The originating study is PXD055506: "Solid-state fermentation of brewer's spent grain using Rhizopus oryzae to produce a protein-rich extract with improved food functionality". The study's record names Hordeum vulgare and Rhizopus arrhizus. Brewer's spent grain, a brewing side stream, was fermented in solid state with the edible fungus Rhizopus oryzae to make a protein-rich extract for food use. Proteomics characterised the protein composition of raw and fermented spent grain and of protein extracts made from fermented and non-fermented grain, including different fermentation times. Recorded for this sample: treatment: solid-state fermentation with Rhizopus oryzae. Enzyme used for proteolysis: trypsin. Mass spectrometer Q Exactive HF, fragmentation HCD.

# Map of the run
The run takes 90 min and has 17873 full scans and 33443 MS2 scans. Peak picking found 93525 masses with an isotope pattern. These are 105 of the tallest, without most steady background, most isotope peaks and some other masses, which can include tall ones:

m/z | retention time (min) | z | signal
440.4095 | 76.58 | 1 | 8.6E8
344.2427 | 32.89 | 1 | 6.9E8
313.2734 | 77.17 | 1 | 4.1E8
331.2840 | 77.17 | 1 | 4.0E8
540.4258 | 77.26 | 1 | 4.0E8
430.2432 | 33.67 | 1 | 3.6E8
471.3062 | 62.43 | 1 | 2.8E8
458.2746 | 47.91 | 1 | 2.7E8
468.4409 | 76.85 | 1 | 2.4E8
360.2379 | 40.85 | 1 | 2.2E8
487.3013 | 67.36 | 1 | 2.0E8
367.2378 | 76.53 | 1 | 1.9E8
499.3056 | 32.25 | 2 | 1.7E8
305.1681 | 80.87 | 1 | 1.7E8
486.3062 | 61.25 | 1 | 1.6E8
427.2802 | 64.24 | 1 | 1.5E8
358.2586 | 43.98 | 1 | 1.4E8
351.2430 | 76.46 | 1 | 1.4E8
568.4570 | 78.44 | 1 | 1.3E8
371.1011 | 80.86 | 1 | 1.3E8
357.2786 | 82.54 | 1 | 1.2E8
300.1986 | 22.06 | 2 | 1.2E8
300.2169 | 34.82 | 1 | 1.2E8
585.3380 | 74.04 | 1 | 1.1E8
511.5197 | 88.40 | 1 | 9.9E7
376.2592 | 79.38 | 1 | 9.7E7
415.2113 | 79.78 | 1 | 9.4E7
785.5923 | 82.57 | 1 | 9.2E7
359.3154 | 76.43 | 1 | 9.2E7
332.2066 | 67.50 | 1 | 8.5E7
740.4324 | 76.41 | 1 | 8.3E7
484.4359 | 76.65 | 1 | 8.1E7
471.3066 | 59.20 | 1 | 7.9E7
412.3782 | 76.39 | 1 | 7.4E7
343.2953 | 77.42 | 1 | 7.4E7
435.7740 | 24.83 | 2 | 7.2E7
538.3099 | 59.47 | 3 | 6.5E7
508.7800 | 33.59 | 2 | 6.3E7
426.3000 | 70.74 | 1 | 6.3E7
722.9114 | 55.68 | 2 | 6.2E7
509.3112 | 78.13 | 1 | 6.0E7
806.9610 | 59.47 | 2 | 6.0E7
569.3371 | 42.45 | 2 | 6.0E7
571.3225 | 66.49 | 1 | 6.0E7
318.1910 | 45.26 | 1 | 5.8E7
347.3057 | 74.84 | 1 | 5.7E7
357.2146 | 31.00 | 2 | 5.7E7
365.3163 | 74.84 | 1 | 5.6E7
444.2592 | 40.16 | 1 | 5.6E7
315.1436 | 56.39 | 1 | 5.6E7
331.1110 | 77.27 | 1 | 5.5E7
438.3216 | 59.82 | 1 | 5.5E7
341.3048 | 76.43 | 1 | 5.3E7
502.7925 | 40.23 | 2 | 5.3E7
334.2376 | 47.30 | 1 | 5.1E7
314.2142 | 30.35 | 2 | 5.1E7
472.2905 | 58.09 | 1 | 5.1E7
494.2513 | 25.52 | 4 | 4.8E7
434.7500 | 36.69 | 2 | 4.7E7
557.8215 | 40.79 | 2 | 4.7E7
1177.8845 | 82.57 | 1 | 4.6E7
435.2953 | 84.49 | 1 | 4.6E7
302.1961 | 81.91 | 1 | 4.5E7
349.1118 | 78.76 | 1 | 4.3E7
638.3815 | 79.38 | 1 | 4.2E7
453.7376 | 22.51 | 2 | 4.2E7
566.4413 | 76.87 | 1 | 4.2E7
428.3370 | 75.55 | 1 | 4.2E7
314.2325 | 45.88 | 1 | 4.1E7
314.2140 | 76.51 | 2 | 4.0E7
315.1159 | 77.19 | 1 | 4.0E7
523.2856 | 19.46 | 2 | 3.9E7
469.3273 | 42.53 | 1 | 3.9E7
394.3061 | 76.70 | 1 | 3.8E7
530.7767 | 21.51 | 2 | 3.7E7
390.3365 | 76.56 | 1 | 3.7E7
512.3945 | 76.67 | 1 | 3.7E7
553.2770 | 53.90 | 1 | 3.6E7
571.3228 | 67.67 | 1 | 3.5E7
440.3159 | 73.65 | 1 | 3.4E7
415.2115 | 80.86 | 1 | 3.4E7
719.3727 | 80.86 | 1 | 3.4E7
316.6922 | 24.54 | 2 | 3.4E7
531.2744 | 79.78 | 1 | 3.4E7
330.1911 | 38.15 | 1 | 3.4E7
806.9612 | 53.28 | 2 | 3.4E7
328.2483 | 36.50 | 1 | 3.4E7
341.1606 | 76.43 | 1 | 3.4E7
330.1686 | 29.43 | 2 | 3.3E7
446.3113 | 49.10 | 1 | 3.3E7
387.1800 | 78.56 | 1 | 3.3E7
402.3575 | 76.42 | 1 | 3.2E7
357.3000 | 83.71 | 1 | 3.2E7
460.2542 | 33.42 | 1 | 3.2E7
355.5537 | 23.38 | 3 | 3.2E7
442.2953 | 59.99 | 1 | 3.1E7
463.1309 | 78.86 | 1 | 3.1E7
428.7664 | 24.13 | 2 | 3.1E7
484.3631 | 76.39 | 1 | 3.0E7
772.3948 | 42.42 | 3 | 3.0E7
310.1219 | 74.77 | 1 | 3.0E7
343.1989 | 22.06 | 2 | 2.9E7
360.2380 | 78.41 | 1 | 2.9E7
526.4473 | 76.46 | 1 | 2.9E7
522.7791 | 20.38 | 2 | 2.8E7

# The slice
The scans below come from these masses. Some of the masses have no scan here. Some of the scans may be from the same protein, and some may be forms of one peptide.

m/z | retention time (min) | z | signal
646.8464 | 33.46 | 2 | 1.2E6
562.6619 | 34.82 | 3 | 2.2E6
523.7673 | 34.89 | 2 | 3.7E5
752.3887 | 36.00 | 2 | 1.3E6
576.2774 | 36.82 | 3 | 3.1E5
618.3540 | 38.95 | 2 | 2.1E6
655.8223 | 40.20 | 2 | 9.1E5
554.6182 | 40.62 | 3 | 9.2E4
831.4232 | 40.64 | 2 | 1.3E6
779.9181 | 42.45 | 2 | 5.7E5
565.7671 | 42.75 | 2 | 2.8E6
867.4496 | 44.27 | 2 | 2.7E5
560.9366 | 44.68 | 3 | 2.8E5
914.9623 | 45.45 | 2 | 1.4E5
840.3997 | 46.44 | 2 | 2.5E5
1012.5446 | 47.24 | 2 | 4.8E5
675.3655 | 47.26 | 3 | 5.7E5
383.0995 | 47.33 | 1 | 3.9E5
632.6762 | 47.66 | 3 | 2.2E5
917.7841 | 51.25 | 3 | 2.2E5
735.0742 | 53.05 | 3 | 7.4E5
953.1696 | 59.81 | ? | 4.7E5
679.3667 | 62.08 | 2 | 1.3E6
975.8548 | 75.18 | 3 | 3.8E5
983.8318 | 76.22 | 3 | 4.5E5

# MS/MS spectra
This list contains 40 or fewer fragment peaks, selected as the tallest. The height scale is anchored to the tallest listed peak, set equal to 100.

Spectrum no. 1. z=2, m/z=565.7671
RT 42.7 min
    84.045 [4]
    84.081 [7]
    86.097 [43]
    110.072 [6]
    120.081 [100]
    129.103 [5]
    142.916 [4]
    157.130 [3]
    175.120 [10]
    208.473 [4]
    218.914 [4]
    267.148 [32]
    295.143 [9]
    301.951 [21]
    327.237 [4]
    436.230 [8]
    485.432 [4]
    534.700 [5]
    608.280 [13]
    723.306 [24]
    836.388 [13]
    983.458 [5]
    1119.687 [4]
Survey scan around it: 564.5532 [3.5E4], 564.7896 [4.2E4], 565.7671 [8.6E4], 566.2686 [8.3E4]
Peptide call: FFLN[Deamidated]GDFNR
Reliability: 0.99
Source protein: Uncharacterized protein (G6F51_005454, A0A9P7CBQ2, Rhizopus oryzae)
Interpreted peaks:
120.081 imm F
86.097 imm L/I
267.148 a2
723.306 y6
836.388 y7
608.280 y5
175.120 y1
295.143 b2
436.230 y3
983.458 y8

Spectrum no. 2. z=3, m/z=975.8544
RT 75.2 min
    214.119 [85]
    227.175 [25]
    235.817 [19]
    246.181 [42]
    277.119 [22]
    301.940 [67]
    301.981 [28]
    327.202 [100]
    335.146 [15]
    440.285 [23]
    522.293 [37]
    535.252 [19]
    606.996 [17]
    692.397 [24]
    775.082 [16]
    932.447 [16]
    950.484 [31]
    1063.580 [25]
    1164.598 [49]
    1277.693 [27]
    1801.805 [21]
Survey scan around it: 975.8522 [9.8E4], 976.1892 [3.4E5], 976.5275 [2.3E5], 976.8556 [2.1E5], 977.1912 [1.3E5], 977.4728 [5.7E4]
Peptide call: NVLIFDLGGGTFDVSLLTIEEGIFEVK
Reliability: 0.50
Not ruled out: NVLIFDLGGGTFDVSILTIEEGIFEVK, probability 0.40
Source protein: a variant or close relative of Hsp71-like protein (G6F51_000362, A0A9P7CH71, Rhizopus oryzae)
Interpreted peaks for the leading candidate:
327.202 b3
214.119 b2
1164.598 y10
246.181 y2
522.293 y4
950.484 y8
1277.693 y11
1063.580 y9
227.175 LI internal
692.397 y6
440.285 b4
277.119 FE internal

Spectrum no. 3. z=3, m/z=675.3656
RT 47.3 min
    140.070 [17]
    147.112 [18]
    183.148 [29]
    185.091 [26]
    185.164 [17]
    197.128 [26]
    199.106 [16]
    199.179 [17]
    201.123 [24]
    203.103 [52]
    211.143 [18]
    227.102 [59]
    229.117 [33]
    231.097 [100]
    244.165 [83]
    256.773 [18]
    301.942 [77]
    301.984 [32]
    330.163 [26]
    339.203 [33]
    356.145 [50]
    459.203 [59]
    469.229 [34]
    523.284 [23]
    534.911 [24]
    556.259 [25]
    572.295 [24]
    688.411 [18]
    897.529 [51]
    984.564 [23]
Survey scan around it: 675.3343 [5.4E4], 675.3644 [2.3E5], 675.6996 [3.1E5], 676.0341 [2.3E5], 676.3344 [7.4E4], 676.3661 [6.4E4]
Peptide call: TEVEIPEELSPLQTTLPK
Reliability: 0.90
Source protein: Pyruvate decarboxylase (G6F51_003894, A0A9P7CDF0, Rhizopus oryzae)
Interpreted peaks:
231.097 b2
244.165 y2
459.203 b4
227.102 PE internal
203.103 a2
897.529 y8
356.145 PEE internal
469.229 EIPE internal
229.117 EV internal
339.203 PLQ internal
183.148 IP-CO internal
185.091 SP internal
330.163 b3
556.259 PEELS internal
201.123 LS internal
572.295 b5
984.564 y9
211.143 IP internal
147.112 y1
199.106 PE-CO internal

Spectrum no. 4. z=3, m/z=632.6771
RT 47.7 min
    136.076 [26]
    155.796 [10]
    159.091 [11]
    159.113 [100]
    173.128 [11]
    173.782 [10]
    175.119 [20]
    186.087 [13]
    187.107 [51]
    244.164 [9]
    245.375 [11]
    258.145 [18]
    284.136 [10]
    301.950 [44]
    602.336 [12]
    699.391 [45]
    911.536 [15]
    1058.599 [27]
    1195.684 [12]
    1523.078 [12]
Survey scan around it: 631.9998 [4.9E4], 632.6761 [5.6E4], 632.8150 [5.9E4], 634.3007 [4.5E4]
Peptide call: SVAVGEGTHFLVPWLQR
Reliability: 0.99
Source protein: Prohibitin (G6F51_006022, A0A9P6YCR0, Rhizopus oryzae)
Interpreted peaks:
159.113 a2
187.107 b2
699.391 y5
1058.599 y8
175.119 y1
258.145 b3
911.536 y7
602.336 y4
1195.684 y9
159.091 imm W
284.136 PW internal

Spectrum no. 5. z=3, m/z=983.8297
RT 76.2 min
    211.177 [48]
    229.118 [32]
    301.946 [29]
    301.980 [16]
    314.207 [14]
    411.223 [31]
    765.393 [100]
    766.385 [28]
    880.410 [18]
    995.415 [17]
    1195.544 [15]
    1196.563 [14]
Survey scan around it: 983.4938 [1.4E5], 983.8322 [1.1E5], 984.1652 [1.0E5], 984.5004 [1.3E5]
Peptide call: DLVTLLYETSLLTSGFSLDDPSSFATR isolated at M+1
Reliability: 0.60
Not ruled out: none of these, probability 0.40
Source protein: Heat shock protein 90 (G6F64_010944, A0A9P6X0A0, Rhizopus oryzae), if the peptide is right
Interpreted peaks:
765.393 y7
229.118 b2
411.223 b4-H2O
880.410 y8
1195.544 y11
314.207 LVT internal

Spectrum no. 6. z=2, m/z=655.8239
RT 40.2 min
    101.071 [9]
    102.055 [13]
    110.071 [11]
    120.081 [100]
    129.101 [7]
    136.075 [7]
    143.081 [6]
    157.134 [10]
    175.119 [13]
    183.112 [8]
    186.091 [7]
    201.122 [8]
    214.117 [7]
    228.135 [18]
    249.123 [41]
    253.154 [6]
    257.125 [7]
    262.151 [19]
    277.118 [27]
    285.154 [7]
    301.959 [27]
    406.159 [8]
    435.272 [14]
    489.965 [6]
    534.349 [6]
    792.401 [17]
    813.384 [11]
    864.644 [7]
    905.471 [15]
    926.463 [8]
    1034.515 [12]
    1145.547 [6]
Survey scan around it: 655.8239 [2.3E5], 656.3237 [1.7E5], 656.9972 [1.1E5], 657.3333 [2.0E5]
Peptide call: FEELNQDLFR
Reliability: 0.99
Source protein: Hsp71-like protein (G6F51_000362, A0A9P7CH71, Rhizopus oryzae)
Interpreted peaks:
120.081 imm F
249.123 a2
277.118 b2
228.135 LN internal
792.401 y6
905.471 y7
435.272 y3
102.055 imm E
175.119 y1
1034.515 y8
101.071 imm Q
406.159 b3
1145.547 y9-H2O

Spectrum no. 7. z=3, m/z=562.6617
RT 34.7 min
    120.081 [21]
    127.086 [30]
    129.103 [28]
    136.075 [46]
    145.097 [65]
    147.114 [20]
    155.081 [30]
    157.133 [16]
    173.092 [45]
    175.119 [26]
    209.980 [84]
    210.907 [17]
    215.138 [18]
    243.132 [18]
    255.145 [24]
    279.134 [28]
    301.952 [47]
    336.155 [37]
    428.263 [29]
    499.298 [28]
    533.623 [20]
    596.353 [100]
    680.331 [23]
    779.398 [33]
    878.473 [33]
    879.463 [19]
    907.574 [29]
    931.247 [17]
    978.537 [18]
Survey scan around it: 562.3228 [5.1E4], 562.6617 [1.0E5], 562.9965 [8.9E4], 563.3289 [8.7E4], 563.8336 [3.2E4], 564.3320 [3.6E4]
Peptide call: TALEGAHVVVIPAGVPR
Reliability: 0.99
Source protein: Malate dehydrogenase (G6F51_004637, A0A9P6YF10, Rhizopus oryzae)
Interpreted peaks:
596.353 y6
145.097 a2
173.092 b2
779.398 b8
878.473 b9
155.081 b2-H2O
907.574 y9
428.263 y4
499.298 y5
175.119 y1
255.145 y2-NH3
680.331 b7
243.132 LE internal
215.138 LE-CO internal

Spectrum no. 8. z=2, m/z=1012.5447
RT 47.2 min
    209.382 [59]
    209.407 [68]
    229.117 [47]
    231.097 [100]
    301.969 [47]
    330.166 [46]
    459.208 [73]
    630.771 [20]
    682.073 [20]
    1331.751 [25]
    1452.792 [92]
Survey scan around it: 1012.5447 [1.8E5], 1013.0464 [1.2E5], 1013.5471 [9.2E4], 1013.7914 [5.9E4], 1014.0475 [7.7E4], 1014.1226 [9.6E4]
The same neutral mass as scan 3, in a different charge state and at about the same time. The peaks in common include scan 3's b2, b3 and b4.
Peptide call: TEVEIPEELSPLQTTLPK
Reliability: 0.60
Not ruled out: none of these, probability 0.40
Source protein: Pyruvate decarboxylase (G6F51_003894, A0A9P7CDF0, Rhizopus oryzae), if the peptide is right
Interpreted peaks:
231.097 b2
1452.792 y13
459.208 b4
229.117 EV internal
330.166 b3

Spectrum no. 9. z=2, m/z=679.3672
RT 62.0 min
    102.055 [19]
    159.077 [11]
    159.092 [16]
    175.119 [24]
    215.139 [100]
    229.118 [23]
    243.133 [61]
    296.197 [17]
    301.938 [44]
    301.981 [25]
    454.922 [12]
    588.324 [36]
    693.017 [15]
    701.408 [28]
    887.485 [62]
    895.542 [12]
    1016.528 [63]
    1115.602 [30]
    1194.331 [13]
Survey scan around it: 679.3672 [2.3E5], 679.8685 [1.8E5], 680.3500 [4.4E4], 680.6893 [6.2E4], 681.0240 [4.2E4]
Peptide call: ELVEWLNWLR
Reliability: 0.99
Source protein: Alpha-amylase type B isozyme (AMY1.6, P04750, Hordeum vulgare)
Interpreted peaks:
215.139 a2
1016.528 y7
887.485 y6
243.133 b2
588.324 y4
1115.602 y8
701.408 y5
175.119 y1
229.118 VE internal
102.055 a1
159.092 imm W

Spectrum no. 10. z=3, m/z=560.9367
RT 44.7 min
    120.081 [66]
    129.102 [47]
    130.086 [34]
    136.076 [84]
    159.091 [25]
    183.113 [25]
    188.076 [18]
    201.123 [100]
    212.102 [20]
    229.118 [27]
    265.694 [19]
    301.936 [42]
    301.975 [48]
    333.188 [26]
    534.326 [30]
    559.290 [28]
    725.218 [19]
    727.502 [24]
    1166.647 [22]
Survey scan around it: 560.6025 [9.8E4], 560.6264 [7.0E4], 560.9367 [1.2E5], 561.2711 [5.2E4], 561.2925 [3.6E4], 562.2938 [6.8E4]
Peptide call: DLTDSIAAGNYPEWK isolated at M+1
Reliability: 0.60
Not ruled out: none of these, probability 0.40
Source protein: Catalase isozyme 1 (CAT1, P55307, Hordeum vulgare), if the peptide is right
Interpreted peaks:
201.123 a2
136.076 imm Y
129.102 y1-H2O
130.086 y1-NH3
559.290 y4
229.118 b2
333.188 y2
159.091 imm W

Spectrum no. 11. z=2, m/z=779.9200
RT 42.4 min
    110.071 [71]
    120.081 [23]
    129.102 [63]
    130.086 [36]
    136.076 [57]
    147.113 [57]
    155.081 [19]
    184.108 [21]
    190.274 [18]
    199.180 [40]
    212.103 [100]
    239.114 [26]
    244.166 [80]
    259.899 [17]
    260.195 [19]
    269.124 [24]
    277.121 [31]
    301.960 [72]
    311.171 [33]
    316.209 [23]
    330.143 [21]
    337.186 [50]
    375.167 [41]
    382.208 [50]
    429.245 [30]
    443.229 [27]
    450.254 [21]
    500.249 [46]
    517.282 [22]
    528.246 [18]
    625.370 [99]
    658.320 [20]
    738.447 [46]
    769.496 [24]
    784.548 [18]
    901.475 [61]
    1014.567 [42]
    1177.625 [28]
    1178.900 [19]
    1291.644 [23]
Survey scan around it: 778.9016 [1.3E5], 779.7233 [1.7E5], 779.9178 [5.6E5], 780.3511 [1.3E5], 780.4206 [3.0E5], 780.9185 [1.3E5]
Peptide call: LGPNYLM[Dioxidation]LPVNAPK
Reliability: 0.90
Source protein: Catalase isozyme 1 (CAT1, P55307, Hordeum vulgare) (or a close relative)
Interpreted peaks:
625.370 y6
244.166 y2
129.102 y1-H2O
901.475 y8
147.113 y1
136.076 imm Y
382.208 b4
738.447 y7
1014.567 y9
375.167 PNY internal
130.086 y1-NH3
311.171 PVN internal
429.245 y4
1177.625 y10
269.124 GPN internal
528.246 b5-NH3

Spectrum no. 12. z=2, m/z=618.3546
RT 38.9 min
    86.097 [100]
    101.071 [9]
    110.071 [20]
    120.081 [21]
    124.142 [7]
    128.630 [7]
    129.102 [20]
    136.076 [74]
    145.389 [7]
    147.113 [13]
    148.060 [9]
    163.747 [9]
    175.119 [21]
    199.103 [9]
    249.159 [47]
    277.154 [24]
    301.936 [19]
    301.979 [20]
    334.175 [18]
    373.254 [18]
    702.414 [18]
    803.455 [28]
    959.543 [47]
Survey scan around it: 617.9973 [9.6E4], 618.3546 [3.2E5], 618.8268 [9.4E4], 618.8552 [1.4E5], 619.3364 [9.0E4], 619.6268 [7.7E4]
Peptide call: LYGVTTLDVVR
Reliability: 0.99
Source protein: Malate dehydrogenase (G6F51_004637, A0A9P6YF10, Rhizopus oryzae)
Interpreted peaks:
86.097 imm L/I
136.076 imm Y
249.159 a2
959.543 y9
803.455 y7
277.154 b2
175.119 y1
373.254 y3
334.175 b3
702.414 y6

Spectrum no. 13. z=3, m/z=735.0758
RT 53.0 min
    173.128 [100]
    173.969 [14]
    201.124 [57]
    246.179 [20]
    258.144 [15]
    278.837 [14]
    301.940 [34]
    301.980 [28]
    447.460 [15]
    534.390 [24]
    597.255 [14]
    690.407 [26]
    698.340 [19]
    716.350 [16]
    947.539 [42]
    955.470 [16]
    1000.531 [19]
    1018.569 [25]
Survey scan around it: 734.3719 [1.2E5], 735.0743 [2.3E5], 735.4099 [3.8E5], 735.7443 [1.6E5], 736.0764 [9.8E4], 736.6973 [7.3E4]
Peptide call: TVEEVTGVTGVIAGTVTETIVK
Reliability: 0.90
Source protein: Uncharacterized protein (G6F51_011476, A0A9P6XZE9, Rhizopus oryzae)
Interpreted peaks:
173.128 a2
201.124 b2
947.539 y9
690.407 y6
1018.569 y10
246.179 y2
698.340 b7-H2O
955.470 b10-H2O
716.350 b7
258.144 VTG internal

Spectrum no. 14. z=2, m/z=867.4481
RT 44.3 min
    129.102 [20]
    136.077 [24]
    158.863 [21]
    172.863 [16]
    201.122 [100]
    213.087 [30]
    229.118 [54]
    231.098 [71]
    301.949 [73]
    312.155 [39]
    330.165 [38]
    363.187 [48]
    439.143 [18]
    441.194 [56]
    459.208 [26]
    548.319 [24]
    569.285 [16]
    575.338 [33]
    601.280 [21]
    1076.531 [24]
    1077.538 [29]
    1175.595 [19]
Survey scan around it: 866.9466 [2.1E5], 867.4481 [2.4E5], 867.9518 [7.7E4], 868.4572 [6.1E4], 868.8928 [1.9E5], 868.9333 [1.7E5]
Peptide call: DITEVVDTEGVVISEK isolated at M+1
Reliability: 0.90
Source protein: Uncharacterized protein (G6F51_011476, A0A9P6XZE9, Rhizopus oryzae)
Interpreted peaks:
201.122 a2
231.098 TE internal
441.194 b4-H2O
229.118 b2
363.187 y3
312.155 b3-H2O
330.165 b3
575.338 y5
213.087 TE-H2O internal
459.208 b4
129.102 y1-H2O

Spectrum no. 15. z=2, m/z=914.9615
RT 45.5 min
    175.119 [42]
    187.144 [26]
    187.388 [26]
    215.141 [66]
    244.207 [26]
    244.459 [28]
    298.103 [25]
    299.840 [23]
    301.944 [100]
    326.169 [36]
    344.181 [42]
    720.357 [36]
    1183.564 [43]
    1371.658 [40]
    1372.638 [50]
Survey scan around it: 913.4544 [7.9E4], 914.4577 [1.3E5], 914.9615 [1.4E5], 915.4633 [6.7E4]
Peptide call: ELTITSTFTNPYGIDR isolated at M+1
Reliability: 0.90
Source protein: Enoyl reductase (ER) domain-containing protein (G6F51_006048, A0A9P7CBK6, Rhizopus oryzae)
Interpreted peaks:
215.141 a2
1183.564 y10
175.119 y1
344.181 b3
1371.658 y12
326.169 b3-H2O
720.357 y6

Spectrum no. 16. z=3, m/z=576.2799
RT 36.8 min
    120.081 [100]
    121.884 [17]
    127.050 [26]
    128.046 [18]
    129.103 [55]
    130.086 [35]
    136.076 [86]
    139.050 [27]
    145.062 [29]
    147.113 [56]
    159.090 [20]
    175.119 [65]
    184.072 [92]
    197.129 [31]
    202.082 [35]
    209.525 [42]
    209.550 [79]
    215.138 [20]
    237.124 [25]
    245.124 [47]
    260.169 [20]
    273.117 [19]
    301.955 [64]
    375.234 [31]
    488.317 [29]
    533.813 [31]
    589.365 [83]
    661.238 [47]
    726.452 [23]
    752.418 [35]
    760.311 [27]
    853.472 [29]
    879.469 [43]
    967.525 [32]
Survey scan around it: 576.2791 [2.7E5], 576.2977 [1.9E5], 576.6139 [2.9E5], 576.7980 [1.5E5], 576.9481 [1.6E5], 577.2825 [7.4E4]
Peptide call: HM[Oxidation]DGFGVNTYTLISR
Reliability: 0.99
Source protein: Catalase isozyme 1 (CAT1, P55307, Hordeum vulgare)
Interpreted peaks:
120.081 imm F
136.076 imm Y
589.365 y5
175.119 y1
245.124 y2-NH3
661.238 b6
752.418 y6
967.525 y8
197.129 TL-H2O internal
375.234 y3
488.317 y4
853.472 y7
760.311 b7
215.138 TL internal

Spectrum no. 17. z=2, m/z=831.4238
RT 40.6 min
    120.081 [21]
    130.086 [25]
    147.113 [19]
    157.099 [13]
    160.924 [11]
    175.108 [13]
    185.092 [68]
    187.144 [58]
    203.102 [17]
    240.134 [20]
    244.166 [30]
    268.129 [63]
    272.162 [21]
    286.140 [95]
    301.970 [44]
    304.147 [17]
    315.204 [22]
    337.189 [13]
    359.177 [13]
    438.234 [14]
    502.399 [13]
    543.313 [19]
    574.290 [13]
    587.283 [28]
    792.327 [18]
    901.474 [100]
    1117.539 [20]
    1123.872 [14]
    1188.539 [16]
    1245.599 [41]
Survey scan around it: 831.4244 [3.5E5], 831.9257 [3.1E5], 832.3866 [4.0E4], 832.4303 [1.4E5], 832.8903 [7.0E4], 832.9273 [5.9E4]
Peptide call: TTTLGATDPFNLDAPK
Reliability: 0.99
Source protein: Uncharacterized protein (G6F64_005779, A0A9P7BSH0, Rhizopus oryzae)
Interpreted peaks:
901.474 y8
286.140 b3-H2O
185.092 b2-H2O
1245.599 y12
244.166 y2
587.283 PFNLD internal
130.086 y1-NH3
315.204 y3
272.162 TLG internal
120.081 imm F
1117.539 y10
543.313 y5
147.113 y1
304.147 b3
203.102 b2
175.108 a2

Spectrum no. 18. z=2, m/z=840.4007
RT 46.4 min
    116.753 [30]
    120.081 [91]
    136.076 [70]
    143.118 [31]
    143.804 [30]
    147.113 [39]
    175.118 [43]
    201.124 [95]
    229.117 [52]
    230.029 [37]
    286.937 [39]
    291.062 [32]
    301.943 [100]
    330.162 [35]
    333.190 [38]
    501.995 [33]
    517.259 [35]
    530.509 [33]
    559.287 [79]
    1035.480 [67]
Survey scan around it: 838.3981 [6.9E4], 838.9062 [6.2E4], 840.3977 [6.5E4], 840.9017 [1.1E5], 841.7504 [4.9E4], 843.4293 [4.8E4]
Peptide call: DLTDSIAAGNYPEWK
Reliability: 0.90
Source protein: Catalase isozyme 1 (CAT1, P55307, Hordeum vulgare)
Interpreted peaks:
201.124 a2
559.287 y4
136.076 imm Y
1035.480 y9
229.117 b2
147.113 y1
333.190 y2
330.162 b3

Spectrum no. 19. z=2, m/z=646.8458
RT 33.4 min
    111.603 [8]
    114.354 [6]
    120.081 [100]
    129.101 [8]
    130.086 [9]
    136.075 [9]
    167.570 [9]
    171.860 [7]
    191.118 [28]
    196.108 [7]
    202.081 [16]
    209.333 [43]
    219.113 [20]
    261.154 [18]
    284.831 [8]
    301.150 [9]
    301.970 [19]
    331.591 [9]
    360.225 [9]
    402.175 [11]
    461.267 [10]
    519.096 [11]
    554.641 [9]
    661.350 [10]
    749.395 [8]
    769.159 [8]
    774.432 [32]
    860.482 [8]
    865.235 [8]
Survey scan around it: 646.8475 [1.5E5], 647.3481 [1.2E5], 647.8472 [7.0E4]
Peptide call: FANSVLEATVGGK
Reliability: 0.99
Source protein: Malate dehydrogenase (G6F51_004637, A0A9P6YF10, Rhizopus oryzae)
Interpreted peaks:
120.081 imm F
774.432 y8
191.118 a2
219.113 b2
261.154 y3
202.081 NS internal
402.175 b4-H2O
461.267 y5
661.350 y7
130.086 y1-NH3
360.225 y4
301.150 NSV internal
129.101 y1-H2O

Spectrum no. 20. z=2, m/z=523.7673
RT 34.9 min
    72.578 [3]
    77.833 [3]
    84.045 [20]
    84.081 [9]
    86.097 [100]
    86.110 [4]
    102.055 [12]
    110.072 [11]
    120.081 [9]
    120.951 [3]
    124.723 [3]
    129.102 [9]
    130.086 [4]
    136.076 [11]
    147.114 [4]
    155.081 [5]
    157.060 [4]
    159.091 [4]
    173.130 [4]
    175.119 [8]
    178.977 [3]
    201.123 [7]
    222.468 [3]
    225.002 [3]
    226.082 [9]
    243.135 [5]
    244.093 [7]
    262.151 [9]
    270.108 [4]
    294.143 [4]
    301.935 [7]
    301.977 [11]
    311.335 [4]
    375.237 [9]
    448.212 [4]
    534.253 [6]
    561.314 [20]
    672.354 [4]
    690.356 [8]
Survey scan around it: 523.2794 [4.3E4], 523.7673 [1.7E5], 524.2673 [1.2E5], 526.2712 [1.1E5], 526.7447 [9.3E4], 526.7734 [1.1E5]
Peptide call: ENLEWLSR
Reliability: 0.99
Source protein: 26S proteasome non-ATPase regulatory subunit 1 homolog (LOC123427666, F2DBR2, Hordeum vulgare)
Interpreted peaks:
86.097 imm L/I
84.045 imm E-H2O
561.314 y4
102.055 a1
226.082 b2-H2O
375.237 y3
262.151 y2
175.119 y1
690.356 y5
244.093 b2
201.123 LS internal
243.135 LE internal
159.091 imm W
173.130 LS-CO internal

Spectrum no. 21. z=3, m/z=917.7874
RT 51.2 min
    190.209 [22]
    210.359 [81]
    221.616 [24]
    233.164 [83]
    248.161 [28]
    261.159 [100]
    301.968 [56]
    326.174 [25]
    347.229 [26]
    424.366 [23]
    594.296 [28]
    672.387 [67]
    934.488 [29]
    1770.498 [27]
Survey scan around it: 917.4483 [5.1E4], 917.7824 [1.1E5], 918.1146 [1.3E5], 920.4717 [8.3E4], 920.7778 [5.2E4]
Peptide call: LFIQTIDADHEDRFDFDPLDVTK isolated at M+1
Reliability: 0.60
Not ruled out: none of these, probability 0.40
Source protein: Catalase isozyme 1 (CAT1, P55307, Hordeum vulgare), if the peptide is right
Interpreted peaks:
261.159 b2
233.164 a2
672.387 y6
934.488 y8
248.161 y2
347.229 y3
326.174 DPL internal

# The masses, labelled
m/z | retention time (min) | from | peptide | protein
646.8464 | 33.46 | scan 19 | FANSVLEATVGGK | Malate dehydrogenase (A0A9P6YF10)
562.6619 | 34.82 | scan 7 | TALEGAHVVVIPAGVPR | Malate dehydrogenase (A0A9P6YF10)
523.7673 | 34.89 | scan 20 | ENLEWLSR | 26S proteasome non-ATPase regulatory subunit 1 homolog (F2DBR2)
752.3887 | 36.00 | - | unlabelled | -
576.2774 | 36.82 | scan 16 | HM[Oxidation]DGFGVNTYTLISR | CAT1
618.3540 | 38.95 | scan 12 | LYGVTTLDVVR | Malate dehydrogenase (A0A9P6YF10)
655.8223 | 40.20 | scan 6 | FEELNQDLFR | Hsp71-like protein (A0A9P7CH71)
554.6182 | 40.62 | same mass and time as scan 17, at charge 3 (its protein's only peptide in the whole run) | TTTLGATDPFNLDAPK | Uncharacterized protein (A0A9P7BSH0) (rests on one peptide)
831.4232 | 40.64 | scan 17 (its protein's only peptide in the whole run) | TTTLGATDPFNLDAPK | Uncharacterized protein (A0A9P7BSH0) (rests on one peptide)
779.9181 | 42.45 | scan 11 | LGPNYLM[Dioxidation]LPVNAPK | CAT1 (or a close relative)
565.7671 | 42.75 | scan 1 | FFLN[Deamidated]GDFNR | Uncharacterized protein (A0A9P7CBQ2)
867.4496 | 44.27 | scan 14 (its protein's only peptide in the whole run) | DITEVVDTEGVVISEK isolated at M+1 | Uncharacterized protein (A0A9P6XZE9) (rests on one peptide)
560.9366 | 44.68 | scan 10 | DLTDSIAAGNYPEWK isolated at M+1 (uncertain) | CAT1, if the peptide is right
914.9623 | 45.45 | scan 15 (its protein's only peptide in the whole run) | ELTITSTFTNPYGIDR isolated at M+1 | Enoyl reductase (ER) domain-containing protein (A0A9P7CBK6) (rests on one peptide)
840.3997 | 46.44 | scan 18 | DLTDSIAAGNYPEWK | CAT1
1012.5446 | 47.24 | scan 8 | TEVEIPEELSPLQTTLPK (uncertain) | Pyruvate decarboxylase (A0A9P7CDF0), if the peptide is right
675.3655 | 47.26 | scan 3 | TEVEIPEELSPLQTTLPK | Pyruvate decarboxylase (A0A9P7CDF0)
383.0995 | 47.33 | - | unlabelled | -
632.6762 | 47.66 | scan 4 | SVAVGEGTHFLVPWLQR | Prohibitin (A0A9P6YCR0)
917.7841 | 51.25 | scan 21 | LFIQTIDADHEDRFDFDPLDVTK isolated at M+1 (uncertain) | CAT1, if the peptide is right
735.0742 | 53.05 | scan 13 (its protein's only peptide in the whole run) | TVEEVTGVTGVIAGTVTETIVK | Uncharacterized protein (A0A9P6XZE9) (rests on one peptide)
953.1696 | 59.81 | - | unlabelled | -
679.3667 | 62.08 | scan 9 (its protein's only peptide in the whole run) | ELVEWLNWLR | AMY1.6 (rests on one peptide)
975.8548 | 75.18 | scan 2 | NVLIFDLGGGTFDVSLLTIEEGIFEVK (I or L uncertain) | a variant or close relative of Hsp71-like protein (A0A9P7CH71)
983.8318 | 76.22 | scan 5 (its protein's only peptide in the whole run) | DLVTLLYETSLLTSGFSLDDPSSFATR isolated at M+1 (uncertain) | Heat shock protein 90 (A0A9P6X0A0), if the peptide is right (rests on one peptide)

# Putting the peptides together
- Scans 2 and 6: 2 peptides of Hsp71-like protein (G6F51_000362, A0A9P7CH71, Rhizopus oryzae) or of its close relatives.
- Scans 7, 12 and 19: 3 peptides of Malate dehydrogenase (G6F51_004637, A0A9P6YF10, Rhizopus oryzae). These scans cover residues 88-104, 166-176 and 256-268 of its 337 residues.
- Scans 11, 16 and 18: 3 peptides of Catalase isozyme 1 (CAT1, P55307, Hordeum vulgare). These scans cover residues 201-215, 254-268 and 356-369 of its 492 residues. 1 of the peptides could also come from a close relative. Scans 10 and 21 may belong here too.
- Scans 13 and 14: 2 peptides of Uncharacterized protein (G6F51_011476, A0A9P6XZE9, Rhizopus oryzae). These scans cover residues 21-42 and 478-493 of its 1145 residues.